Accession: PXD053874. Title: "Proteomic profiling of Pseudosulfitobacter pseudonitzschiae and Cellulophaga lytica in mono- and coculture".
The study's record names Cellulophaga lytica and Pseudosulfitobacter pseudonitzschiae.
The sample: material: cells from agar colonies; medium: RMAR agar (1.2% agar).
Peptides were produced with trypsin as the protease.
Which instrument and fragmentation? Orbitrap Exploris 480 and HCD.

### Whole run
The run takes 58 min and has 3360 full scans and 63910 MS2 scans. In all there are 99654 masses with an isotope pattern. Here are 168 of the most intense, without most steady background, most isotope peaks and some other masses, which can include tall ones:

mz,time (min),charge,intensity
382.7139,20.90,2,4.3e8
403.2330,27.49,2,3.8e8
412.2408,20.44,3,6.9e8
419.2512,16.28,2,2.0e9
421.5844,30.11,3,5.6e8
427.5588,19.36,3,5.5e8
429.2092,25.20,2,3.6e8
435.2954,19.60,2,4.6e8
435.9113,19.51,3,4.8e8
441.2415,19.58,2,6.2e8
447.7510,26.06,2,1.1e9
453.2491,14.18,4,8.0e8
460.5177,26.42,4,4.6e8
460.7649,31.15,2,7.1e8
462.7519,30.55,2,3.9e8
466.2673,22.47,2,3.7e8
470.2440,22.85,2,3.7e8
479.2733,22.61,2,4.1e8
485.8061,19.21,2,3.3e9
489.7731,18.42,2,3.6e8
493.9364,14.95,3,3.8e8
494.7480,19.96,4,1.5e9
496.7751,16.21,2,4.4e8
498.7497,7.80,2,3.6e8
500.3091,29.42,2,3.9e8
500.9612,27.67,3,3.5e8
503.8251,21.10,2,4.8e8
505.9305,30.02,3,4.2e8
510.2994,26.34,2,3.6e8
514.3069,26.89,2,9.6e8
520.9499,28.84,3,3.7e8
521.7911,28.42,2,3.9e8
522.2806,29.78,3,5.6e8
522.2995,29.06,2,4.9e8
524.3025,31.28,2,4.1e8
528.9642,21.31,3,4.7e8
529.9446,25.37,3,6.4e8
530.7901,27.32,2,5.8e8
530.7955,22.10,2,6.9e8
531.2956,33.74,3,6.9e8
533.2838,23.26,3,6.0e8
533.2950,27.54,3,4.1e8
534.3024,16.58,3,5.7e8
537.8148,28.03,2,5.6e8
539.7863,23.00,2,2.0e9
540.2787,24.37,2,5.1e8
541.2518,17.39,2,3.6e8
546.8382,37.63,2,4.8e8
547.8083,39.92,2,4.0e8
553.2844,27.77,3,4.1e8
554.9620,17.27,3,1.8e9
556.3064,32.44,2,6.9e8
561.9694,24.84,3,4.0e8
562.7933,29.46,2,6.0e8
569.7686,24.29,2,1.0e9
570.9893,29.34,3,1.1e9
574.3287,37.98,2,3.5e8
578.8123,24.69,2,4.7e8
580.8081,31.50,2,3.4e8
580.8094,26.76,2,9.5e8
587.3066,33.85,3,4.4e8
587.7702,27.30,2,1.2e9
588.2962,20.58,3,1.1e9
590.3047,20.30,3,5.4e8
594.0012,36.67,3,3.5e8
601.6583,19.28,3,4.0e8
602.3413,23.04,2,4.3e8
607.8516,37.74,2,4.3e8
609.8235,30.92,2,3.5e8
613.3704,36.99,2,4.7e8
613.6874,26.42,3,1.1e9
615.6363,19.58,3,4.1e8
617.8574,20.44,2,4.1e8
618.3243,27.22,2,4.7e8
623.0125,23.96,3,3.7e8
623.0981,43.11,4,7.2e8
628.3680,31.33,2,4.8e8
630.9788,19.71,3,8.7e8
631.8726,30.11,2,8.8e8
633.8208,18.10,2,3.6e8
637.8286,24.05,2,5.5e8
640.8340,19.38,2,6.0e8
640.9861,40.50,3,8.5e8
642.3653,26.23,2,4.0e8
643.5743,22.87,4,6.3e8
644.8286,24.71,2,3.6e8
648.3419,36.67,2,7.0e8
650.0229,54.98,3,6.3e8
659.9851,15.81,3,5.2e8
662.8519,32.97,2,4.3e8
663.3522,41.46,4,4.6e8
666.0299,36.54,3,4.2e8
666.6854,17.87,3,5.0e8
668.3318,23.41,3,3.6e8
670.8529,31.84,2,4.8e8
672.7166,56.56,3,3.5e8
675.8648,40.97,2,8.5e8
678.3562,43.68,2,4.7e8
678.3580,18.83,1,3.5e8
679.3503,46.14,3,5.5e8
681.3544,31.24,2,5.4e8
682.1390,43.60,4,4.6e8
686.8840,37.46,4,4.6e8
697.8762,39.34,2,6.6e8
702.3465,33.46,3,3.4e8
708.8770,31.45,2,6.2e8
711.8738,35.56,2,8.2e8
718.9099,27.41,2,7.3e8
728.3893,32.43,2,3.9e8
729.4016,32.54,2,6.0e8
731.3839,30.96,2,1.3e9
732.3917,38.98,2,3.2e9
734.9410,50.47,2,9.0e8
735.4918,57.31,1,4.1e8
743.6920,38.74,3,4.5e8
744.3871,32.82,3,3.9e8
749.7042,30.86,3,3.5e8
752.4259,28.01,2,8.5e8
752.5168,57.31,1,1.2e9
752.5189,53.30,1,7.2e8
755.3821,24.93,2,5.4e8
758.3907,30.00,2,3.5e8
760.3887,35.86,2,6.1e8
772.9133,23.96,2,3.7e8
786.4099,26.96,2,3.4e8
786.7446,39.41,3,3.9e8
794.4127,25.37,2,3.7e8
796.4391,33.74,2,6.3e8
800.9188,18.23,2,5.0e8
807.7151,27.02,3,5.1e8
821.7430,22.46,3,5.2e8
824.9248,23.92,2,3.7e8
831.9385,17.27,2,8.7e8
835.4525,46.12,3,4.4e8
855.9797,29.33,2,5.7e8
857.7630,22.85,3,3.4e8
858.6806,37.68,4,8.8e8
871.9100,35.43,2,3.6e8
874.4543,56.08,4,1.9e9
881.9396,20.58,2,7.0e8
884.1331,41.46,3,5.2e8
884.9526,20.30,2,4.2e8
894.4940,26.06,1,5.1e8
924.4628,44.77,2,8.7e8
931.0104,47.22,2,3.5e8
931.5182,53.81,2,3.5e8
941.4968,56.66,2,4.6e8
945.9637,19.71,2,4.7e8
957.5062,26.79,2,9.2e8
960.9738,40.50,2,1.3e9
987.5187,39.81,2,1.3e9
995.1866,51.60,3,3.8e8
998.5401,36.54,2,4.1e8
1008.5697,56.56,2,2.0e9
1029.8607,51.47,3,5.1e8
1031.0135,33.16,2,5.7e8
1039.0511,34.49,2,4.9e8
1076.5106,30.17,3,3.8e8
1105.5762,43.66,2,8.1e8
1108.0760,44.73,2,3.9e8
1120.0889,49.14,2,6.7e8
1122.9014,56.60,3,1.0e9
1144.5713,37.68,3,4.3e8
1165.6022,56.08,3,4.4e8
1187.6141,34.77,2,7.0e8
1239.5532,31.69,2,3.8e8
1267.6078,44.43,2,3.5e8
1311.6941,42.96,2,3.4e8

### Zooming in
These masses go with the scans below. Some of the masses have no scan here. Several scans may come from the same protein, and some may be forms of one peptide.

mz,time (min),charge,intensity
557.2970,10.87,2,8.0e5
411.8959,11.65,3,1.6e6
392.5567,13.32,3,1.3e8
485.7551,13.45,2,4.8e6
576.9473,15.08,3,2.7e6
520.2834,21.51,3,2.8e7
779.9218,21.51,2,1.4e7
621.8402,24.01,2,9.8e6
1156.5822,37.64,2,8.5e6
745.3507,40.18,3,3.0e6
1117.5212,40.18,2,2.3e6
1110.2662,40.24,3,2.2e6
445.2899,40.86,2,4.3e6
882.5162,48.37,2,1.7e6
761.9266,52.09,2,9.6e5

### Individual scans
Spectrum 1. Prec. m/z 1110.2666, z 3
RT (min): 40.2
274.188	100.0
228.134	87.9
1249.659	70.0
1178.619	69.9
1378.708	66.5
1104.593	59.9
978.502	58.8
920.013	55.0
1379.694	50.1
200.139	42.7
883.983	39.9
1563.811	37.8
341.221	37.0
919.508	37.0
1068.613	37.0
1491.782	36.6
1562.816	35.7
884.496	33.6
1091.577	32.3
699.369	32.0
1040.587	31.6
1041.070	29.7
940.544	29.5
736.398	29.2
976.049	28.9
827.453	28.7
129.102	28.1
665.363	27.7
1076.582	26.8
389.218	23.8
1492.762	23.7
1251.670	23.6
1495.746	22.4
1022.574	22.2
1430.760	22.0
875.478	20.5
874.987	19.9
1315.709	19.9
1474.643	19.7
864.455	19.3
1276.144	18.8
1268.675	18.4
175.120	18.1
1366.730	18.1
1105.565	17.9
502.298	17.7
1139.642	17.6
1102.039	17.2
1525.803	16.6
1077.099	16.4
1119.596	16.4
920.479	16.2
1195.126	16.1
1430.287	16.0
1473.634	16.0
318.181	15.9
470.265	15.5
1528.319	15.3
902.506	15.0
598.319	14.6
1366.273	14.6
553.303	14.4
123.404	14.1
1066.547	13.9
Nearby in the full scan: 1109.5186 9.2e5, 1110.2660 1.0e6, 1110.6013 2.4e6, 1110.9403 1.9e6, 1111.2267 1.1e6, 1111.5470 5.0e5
Proposed sequence: LNLEQTKLQAEQEKLALEASINQAYLDVR (0.99)
Fragment matches: y1 175.120, a2 200.139, b2 228.134, y2 274.188, b3 341.221, y3 389.218, b4 470.265, y4 502.298, b5 598.319, y5 665.363, b6 699.369, y6 736.398, b7 827.453, y7 864.455, b15-H2O++ 874.987, b15-NH3++ 875.478, b15++ 883.983, y16++ 902.506, b16++ 919.508, b16++ isotope 920.013, b8 940.544, b17++ 976.049, y8 978.502, b18++ 1040.587, b9 1068.613, y9 1091.577, precursor-NH3+++ 1104.593, b20++ 1119.596, b10 1139.642, y10 1178.619, y21++ 1195.126, y11 1249.659, y22++ 1251.670, b11 1268.675, y23++ 1315.709, y12 1378.708, b12-NH3 1379.694, y25++ 1430.287, y13 1491.782, b13 1525.803, b27++ 1528.319, y14 1562.816, y14 isotope 1563.811

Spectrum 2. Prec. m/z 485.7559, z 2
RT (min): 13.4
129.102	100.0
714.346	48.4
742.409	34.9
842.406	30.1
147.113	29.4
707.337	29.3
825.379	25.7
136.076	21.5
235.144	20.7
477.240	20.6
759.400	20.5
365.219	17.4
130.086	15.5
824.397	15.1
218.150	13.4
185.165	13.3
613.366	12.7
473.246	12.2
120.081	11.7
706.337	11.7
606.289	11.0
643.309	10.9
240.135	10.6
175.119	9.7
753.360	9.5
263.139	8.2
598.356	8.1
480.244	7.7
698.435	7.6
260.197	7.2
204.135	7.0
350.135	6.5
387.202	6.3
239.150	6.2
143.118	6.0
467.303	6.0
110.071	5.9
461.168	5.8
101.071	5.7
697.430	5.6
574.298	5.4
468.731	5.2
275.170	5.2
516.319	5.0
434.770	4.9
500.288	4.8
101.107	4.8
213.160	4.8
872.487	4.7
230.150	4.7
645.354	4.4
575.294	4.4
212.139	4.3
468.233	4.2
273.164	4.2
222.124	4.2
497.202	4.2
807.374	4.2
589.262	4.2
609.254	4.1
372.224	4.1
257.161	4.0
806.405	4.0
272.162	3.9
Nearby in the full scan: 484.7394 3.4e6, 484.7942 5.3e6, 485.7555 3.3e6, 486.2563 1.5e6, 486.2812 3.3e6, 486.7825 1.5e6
Proposed sequence: KQAYDFAK (0.99)
Fragment matches: immonium Q 101.071, a1 101.107, immonium F 120.081, y1-H2O 129.102, y1-NH3 130.086, immonium Y 136.076, y1 147.113, y2 218.150, b2-H2O 239.150, b2-NH3 240.135, b2 257.161, int(AYD) 350.135, y3 365.219, precursor-NH3++ 477.240, y4 480.244, int(AYDF) 497.202, b5-NH3 589.262, b5 606.289, y5 643.309, y6 714.346, b6 753.360, b7-NH3 807.374, b7 824.397, y7-NH3 825.379, y7 842.406
Apparently also in the isolation window: VLNEAAVAGK [z=2] - y2 204.135, b2 213.160, y3 275.170, y7 645.354, y8 759.400, y9 872.487

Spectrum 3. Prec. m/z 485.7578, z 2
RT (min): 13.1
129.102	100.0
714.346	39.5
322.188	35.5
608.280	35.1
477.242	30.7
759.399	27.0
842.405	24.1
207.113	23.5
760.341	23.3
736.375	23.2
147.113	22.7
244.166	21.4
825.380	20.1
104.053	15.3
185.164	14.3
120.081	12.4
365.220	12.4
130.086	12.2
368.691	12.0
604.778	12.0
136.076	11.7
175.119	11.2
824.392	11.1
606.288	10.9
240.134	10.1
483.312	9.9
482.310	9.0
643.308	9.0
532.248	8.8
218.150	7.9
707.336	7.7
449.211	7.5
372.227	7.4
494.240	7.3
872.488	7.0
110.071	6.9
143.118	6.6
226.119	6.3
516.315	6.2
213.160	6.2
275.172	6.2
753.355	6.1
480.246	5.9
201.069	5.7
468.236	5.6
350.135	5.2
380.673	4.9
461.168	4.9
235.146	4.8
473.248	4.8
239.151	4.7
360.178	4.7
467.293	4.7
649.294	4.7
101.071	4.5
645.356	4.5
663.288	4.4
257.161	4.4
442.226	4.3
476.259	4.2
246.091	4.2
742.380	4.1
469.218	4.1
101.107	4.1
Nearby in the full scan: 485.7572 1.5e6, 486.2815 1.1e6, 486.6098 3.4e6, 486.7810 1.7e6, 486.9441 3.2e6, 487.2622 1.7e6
The same precursor as scan 2 and at about the same time. Shared peaks include scan 2's b7, y1, y2, y3, y4, y5, y6 and y7.
Proposed sequence: KQAYDFAK (0.90)
Fragment matches: immonium Q 101.071, a1 101.107, immonium F 120.081, y1-H2O 129.102, y1-NH3 130.086, immonium Y 136.076, y1 147.113, y2 218.150, b2-H2O 239.151, b2-NH3 240.134, b2 257.161, int(AYD) 350.135, y3 365.220, b4-H2O 473.248, precursor-NH3++ 477.242, y4 480.246, b5 606.288, y5 643.308, y6 714.346, b6 753.355, b7 824.392, y7-NH3 825.380, y7 842.405
Apparently also in the isolation window: VLNEAAVAGK [z=2] - b2 213.160, y3 275.172, y6 516.315, y7 645.356, y8 759.399, y9 872.488

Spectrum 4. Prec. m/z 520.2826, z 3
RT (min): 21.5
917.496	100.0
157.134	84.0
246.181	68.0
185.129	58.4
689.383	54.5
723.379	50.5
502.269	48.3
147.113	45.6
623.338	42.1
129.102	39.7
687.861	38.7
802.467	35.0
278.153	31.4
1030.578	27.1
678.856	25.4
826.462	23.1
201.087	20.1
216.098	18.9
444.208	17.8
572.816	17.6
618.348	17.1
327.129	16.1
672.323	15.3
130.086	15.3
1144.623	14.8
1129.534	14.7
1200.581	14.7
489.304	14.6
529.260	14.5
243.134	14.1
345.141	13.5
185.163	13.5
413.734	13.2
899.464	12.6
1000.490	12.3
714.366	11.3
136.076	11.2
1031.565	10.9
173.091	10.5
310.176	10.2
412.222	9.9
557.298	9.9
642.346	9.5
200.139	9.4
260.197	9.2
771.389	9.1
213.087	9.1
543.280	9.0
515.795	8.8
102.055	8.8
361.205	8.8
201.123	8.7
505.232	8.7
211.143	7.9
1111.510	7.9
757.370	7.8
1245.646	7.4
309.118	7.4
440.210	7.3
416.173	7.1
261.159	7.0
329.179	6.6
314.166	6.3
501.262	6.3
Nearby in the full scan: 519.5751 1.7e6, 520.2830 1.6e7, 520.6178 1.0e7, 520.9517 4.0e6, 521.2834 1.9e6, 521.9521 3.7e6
Proposed sequence: LAETNIDIAEKDVK (0.99)
Fragment matches: immonium E 102.055, y1-H2O 129.102, y1-NH3 130.086, y1 147.113, a2 157.134, int(AE-CO) 173.091, b2 185.129, int(AE) 201.087, int(TN) 216.098, y2 246.181, int(ETN-H2O) 327.129, int(TNI) 329.179, int(ETN) 345.141, y3 361.205, int(TNID) 444.208, y4 489.304, y9++ 515.795, b5 529.260, y10++ 572.816, y5 618.348, y11++ 623.338, b6 642.346, y12-H2O++ 678.856, y12++ 687.861, y6 689.383, y13-H2O++ 714.366, y13++ 723.379, b7 757.370, y7 802.467, y8 917.496, y9 1030.578, y10 1144.623

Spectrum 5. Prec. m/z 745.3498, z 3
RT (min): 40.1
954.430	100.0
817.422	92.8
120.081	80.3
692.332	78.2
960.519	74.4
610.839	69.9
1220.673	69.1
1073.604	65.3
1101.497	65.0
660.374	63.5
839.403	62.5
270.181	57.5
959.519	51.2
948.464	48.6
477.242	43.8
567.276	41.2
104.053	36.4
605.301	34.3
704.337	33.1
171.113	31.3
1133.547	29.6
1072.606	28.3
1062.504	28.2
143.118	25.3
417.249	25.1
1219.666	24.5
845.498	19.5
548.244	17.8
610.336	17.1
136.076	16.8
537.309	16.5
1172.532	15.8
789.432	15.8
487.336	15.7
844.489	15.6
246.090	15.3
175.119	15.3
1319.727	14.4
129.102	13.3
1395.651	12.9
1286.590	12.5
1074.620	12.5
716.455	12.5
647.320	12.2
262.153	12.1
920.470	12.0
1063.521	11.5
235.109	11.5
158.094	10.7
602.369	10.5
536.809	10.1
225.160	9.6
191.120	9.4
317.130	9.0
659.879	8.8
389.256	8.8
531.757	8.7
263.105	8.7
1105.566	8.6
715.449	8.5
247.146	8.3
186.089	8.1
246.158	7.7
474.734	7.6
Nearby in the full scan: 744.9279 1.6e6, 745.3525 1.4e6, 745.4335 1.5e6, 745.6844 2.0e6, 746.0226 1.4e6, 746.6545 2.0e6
Proposed sequence: ERFDVGLMNAFDFSQSQSR (0.99)
Fragment matches: immonium M 104.053, immonium F 120.081, y1-NH3 158.094, y1 175.119, int(NA) 186.089, int(FS) 235.109, int(MN) 246.090, y2 262.153, int(FD) 263.105, int(MNA) 317.130, b8++ 474.734, y4 477.242, b9++ 531.757, b4 548.244, b10++ 567.276, y5 605.301, b5 647.320, y6 692.332, b6 704.337, a7 789.432, b7 817.422, y7 839.403, a8 920.470, b8 948.464, y8 954.430, b9 1062.504, y9 1101.497, b10 1133.547, y10 1172.532, y11 1286.590, b12 1395.651
Apparently also in the isolation window: GIVFIDEIDKIAR [z=2] - b2 171.113, y2 246.158, b3 270.181, b4 417.249, y4 487.336, y6 715.449, y7 844.489, y8 959.519, y9 1072.606, y10 1219.666

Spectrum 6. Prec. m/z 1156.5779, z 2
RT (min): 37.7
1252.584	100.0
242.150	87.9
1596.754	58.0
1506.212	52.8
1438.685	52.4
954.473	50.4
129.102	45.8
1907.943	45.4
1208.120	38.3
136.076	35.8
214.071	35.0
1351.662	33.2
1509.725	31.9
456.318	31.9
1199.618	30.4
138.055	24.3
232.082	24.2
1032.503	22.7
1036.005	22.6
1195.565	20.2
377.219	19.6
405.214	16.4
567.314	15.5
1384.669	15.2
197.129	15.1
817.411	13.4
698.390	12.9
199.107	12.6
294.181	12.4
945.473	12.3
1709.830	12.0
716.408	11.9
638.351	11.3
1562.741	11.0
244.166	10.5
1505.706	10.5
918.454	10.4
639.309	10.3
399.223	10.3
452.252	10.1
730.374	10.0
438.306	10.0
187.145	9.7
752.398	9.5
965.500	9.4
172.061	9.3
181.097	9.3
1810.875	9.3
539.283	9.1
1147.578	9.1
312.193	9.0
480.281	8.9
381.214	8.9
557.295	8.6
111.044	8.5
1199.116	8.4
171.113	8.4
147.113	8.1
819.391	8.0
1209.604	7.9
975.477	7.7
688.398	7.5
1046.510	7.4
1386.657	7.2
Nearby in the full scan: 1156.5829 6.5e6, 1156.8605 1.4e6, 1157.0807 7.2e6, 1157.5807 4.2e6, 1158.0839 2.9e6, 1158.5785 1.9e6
Proposed sequence: GALYPTLSASVGYNTSYSSFVK (0.98)
Fragment matches: y1-H2O 129.102, immonium Y 136.076, y1 147.113, int(PT-CO) 171.113, int(PT-H2O) 181.097, int(PT) 199.107, b3 242.150, int(PTL-H2O) 294.181, int(PTL) 312.193, a4 377.219, int(PTLS) 399.223, b4 405.214, y4 480.281, int(PTLSAS) 557.295, y5 567.314, b7-H2O 698.390, y6 730.374, y7 817.411, y8 918.454, y18-H2O++ 945.473, y18++ 954.473, y9 1032.503, y19++ 1036.005, precursor-H2O++ 1147.578, y10 1195.565, y11 1252.584, y12 1351.662, y13 1438.685, y14 1509.725, y15 1596.754, y16 1709.830, y17 1810.875, y18 1907.943

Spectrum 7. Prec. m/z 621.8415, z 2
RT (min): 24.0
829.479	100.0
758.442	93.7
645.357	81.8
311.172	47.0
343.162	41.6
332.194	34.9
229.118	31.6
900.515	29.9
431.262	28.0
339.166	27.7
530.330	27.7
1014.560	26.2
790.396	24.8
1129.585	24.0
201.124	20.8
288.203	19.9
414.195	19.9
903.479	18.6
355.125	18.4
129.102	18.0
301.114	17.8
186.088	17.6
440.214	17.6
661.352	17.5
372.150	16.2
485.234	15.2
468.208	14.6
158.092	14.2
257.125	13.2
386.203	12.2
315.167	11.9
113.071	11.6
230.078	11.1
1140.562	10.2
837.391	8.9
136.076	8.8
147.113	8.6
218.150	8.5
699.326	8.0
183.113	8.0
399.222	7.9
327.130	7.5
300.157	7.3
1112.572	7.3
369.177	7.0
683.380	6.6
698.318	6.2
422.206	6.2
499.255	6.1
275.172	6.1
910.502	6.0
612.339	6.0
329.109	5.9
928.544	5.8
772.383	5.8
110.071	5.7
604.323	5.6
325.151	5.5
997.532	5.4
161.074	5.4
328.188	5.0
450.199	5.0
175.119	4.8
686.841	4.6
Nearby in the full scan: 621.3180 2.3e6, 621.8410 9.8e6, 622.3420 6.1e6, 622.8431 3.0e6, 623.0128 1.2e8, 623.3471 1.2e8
Proposed sequence: LDNAAIDVVNAK (0.99)
Fragment matches: y1-H2O 129.102, y1 147.113, int(NA-CO) 158.092, int(NA) 186.088, a2 201.124, y2 218.150, b2 229.118, int(DN) 230.078, int(NAA) 257.125, int(AID) 300.157, int(DNA) 301.114, a3 315.167, b3-H2O 325.151, int(IDV) 328.188, y3 332.194, b3 343.162, int(DNAA) 372.150, a4 386.203, int(AIDV) 399.222, b4 414.195, y4 431.262, b5-NH3 468.208, b5 485.234, y5 530.330, y6 645.357, y7 758.442, y8 829.479, y9 900.515, y10-NH3 997.532, y10 1014.560, y11 1129.585

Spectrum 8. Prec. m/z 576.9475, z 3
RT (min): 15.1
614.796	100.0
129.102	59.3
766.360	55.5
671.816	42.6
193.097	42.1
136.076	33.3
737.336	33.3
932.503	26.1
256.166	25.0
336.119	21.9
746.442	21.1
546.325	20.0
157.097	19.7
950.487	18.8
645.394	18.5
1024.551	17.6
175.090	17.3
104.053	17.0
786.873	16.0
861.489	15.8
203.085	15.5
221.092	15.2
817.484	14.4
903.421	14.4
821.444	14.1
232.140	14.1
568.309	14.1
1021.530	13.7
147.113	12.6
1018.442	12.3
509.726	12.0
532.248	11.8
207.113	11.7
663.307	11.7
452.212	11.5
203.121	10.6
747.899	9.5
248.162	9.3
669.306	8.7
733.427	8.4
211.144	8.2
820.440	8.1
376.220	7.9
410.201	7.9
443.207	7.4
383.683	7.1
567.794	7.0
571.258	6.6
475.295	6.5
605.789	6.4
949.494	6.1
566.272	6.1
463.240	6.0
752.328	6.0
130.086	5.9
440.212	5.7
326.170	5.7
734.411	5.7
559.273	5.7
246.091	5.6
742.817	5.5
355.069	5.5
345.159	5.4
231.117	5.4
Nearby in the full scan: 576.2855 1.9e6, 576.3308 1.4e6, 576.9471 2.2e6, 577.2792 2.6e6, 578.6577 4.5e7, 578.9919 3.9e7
Proposed sequence: GVVMNPIDHPHGGGEGR (0.99)
Fragment matches: immonium M 104.053, a2 129.102, b2 157.097, int(VM-CO) 203.121, int(PI) 211.144, int(VM) 231.117, y2 232.140, int(MN) 246.091, b3 256.166, int(PID) 326.170, int(VMN) 345.159, y8++ 383.683, int(NPID) 440.212, y9-H2O++ 443.207, y9++ 452.212, y10++ 509.726, y6 532.248, y11++ 566.272, y12-H2O++ 605.789, y12++ 614.796, y13-NH3++ 663.307, y7 669.306, y13++ 671.816, y14++ 737.336, y8 766.360, y15++ 786.873, y9 903.421, y10 1018.442

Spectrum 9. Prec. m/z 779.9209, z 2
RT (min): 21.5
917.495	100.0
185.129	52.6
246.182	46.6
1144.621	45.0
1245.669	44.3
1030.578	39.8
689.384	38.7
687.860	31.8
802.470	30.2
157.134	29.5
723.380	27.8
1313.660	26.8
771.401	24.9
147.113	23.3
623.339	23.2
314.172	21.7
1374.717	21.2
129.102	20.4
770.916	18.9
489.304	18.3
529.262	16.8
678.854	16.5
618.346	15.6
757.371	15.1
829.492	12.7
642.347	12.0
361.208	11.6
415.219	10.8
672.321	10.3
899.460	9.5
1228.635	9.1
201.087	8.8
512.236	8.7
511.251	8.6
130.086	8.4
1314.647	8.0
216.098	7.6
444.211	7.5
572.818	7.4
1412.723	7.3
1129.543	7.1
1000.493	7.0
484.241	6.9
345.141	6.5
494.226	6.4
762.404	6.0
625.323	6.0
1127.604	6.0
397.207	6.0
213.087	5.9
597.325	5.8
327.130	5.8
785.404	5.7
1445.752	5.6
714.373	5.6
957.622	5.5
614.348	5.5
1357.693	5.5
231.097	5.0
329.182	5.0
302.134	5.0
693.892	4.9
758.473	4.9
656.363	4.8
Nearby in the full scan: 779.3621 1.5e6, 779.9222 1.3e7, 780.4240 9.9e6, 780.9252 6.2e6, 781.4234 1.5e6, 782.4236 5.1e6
The same neutral mass as scan 4, at another charge and at about the same time. The peaks in common include scan 4's y7, y8, y9, y10, y10++, y11++, y12++ and y13++.
Proposed sequence: LAETNIDIAEKDVK (0.99)
Fragment matches: y1-H2O 129.102, y1-NH3 130.086, y1 147.113, a2 157.134, b2 185.129, int(AE) 201.087, int(ET-H2O) 213.087, int(TN) 216.098, int(ET) 231.097, y2 246.182, int(AET) 302.134, b3 314.172, int(ETN-H2O) 327.130, int(TNI) 329.182, int(ETN) 345.141, y3 361.208, b4-H2O 397.207, b4 415.219, int(TNID) 444.211, y4 489.304, b5-H2O 511.251, b5-NH3 512.236, b5 529.262, y10++ 572.818, a6 614.348, y5 618.346, y11++ 623.339, b6-NH3 625.323, b6 642.347, y12-H2O++ 678.854, y12++ 687.860, y6 689.384, y13-H2O++ 714.373, y13++ 723.380, b7 757.371, precursor-H2O++ 770.916, precursor-NH3++ 771.401, y7 802.470, y8 917.495, y9 1030.578, y10-NH3 1127.604, y10 1144.621, y11-NH3 1228.635, y11 1245.669, b12 1313.660, y12-NH3 1357.693, y12 1374.717, b13 1412.723, y13 1445.752

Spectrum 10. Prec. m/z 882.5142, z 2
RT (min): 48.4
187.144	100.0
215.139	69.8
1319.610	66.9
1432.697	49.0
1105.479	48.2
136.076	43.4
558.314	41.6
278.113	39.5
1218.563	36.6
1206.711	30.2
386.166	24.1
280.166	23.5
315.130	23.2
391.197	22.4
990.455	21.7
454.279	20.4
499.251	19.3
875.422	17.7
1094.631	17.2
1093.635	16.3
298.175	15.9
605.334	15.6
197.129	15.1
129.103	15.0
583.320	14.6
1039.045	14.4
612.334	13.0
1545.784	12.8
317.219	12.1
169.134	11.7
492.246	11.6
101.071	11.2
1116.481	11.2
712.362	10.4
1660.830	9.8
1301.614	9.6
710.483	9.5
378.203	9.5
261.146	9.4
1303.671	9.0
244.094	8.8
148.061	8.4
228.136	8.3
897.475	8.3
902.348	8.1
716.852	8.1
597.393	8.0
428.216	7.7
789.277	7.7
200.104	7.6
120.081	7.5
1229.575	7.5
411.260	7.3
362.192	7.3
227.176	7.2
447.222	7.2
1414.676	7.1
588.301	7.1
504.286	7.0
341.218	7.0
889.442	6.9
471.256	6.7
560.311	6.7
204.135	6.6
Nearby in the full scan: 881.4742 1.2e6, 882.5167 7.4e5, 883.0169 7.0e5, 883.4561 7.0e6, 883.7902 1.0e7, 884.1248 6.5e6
Proposed sequence: IKILEIYYGIPVTLE (0.99)
Fragment matches: immonium Y 136.076, y1 148.061, y2 261.146, y3 362.192, y5 558.314, b5 597.393, b6 710.483, b9 1093.635, b9 isotope 1094.631, b10 1206.711
Apparently also in the isolation window: TLYNLLAAQDILTLDDYEEHLGK [z=3] - y2 204.135, b2 215.139, y3 317.219, b3 378.203, y4 454.279, b4 492.246, y5 583.320, b5 605.334, y6 712.362, y7 875.422, y8 990.455, y9 1105.479, y10 1218.563, y11 1319.610, y12 1432.697, y13 1545.784

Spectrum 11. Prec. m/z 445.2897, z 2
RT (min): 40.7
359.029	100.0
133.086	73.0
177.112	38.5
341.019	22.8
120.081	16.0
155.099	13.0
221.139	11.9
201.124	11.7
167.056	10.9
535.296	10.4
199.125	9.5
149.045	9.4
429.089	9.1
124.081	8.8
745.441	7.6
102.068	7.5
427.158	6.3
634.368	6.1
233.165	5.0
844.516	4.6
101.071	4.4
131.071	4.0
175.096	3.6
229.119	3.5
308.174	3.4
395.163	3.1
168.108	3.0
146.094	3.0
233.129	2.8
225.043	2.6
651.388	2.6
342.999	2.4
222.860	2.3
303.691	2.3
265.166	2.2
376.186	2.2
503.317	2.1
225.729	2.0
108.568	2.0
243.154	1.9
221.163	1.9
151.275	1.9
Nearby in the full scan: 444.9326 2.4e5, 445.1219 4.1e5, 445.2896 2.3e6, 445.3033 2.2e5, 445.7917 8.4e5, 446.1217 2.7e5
Proposed sequence: no confident match

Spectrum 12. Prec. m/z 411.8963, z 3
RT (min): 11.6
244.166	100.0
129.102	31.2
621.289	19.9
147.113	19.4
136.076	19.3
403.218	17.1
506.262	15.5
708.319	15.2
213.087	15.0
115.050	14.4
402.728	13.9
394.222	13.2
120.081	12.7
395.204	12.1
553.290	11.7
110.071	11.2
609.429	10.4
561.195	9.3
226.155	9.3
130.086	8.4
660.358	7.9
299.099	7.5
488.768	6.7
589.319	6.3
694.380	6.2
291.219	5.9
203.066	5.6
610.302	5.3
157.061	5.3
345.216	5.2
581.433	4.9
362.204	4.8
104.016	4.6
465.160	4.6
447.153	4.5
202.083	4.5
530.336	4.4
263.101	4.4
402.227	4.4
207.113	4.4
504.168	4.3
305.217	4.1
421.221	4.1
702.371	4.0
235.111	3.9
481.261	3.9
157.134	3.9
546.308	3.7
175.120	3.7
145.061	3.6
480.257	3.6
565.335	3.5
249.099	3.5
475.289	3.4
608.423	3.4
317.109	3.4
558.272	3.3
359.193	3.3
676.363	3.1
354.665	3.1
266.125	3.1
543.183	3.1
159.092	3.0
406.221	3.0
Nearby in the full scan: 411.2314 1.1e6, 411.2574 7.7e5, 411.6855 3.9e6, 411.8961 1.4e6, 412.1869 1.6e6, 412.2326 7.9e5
Proposed sequence: HPVSPWGKPTK (0.80); else HPVSPWGKTPK (0.10)
The peaks leave doubt about the order of one residue pair.
Fragment matches (top candidate): immonium H 110.071, y1-H2O 129.102, y1-NH3 130.086, y1 147.113, immonium W 159.092, y3 345.216, precursor-NH3+++ 406.221, b4 421.221, y5 530.336
Apparently also in the isolation window: GGSDFDPK [z=2] - b2 115.050, b3 202.083, y2 244.166, b4 317.109, y3 359.193, y4 506.262, y5 621.289, y6 708.319

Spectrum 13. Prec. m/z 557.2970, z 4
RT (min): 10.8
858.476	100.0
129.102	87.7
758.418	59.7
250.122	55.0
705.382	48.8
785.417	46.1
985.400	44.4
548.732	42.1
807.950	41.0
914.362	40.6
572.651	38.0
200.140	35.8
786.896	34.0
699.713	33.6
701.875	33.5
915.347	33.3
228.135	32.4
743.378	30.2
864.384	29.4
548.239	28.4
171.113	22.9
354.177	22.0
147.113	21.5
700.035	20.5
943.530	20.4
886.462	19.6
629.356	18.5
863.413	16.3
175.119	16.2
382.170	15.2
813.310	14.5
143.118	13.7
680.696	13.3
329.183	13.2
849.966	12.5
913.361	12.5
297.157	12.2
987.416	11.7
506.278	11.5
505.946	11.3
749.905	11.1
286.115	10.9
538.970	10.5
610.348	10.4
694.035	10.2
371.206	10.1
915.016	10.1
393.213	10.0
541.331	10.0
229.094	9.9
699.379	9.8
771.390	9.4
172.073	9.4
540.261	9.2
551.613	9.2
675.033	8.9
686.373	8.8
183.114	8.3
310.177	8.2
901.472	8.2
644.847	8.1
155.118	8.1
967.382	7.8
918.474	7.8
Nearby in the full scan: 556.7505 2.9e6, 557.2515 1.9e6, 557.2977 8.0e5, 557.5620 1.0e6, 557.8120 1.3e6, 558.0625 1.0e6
Proposed sequence: unassigned

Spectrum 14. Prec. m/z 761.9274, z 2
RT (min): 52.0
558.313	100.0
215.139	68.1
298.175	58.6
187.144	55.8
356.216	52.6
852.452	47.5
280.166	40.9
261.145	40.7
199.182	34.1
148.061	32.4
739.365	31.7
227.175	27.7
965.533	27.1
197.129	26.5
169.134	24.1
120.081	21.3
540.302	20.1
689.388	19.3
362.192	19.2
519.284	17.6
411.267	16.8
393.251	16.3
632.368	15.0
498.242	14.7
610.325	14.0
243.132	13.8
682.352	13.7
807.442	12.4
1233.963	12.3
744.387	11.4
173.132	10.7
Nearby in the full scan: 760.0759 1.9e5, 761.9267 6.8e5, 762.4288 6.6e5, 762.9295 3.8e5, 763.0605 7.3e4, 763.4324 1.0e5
Relative to scan 10, the neutral mass is about 241.17 Da lighter. Recurring here: scan 10's y1, y2, y3 and y5. Shifted by that mass: scan 10's b5 to 356.216 (b3 here), b9 to 852.452 (b7 here), b10 to 965.533 (b8 here).
Proposed sequence: ILEIYYGIPVTLE (0.98)
Fragment matches: y1 148.061, int(PV-CO) 169.134, int(TL-CO) 187.144, int(PV) 197.129, a2 199.182, int(TL) 215.139, b2 227.175, y2-H2O 243.132, y2 261.145, int(PVT-H2O) 280.166, int(PVT) 298.175, b3 356.216, y3 362.192, int(LEIY) 519.284, y5-H2O 540.302, y5 558.313, b5 632.368, b7 852.452, b8 965.533

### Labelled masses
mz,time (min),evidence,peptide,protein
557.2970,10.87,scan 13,unknown,-
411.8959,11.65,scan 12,HPVSPWGKPTK (uncertain),"rplB, if the peptide is right"
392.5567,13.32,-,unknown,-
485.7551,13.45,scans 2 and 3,KQAYDFAK,Outer membrane efflux protein (F0RCM0)
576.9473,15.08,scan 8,GVVMNPIDHPHGGGEGR,rplB
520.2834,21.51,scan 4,LAETNIDIAEKDVK,Outer membrane efflux protein (F0RCM0)
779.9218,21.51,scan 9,LAETNIDIAEKDVK,Outer membrane efflux protein (F0RCM0)
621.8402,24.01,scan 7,LDNAAIDVVNAK,Outer membrane efflux protein (F0RCM0)
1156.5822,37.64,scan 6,GALYPTLSASVGYNTSYSSFVK,Outer membrane efflux protein (F0RCM0)
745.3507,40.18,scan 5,ERFDVGLMNAFDFSQSQSR,Outer membrane efflux protein (F0RCM0)
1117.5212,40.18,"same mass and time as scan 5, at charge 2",ERFDVGLMNAFDFSQSQSR,Outer membrane efflux protein (F0RCM0)
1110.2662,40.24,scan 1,LNLEQTKLQAEQEKLALEASINQAYLDVR,Outer membrane efflux protein (F0RCM0)
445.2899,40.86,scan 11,unknown,-
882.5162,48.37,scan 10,IKILEIYYGIPVTLE,Outer membrane efflux protein (F0RCM0)
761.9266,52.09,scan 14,ILEIYYGIPVTLE,Outer membrane efflux protein (F0RCM0)

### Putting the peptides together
- Scans 1, 2, 3, 4, 5, 6, 7, 9, 10 and 14: 8 peptides of Outer membrane efflux protein (Celly_1894, F0RCM0). These scans cover residues 259-272, 276-297, 339-367, 384-422 and 429-443 of its 443 residues.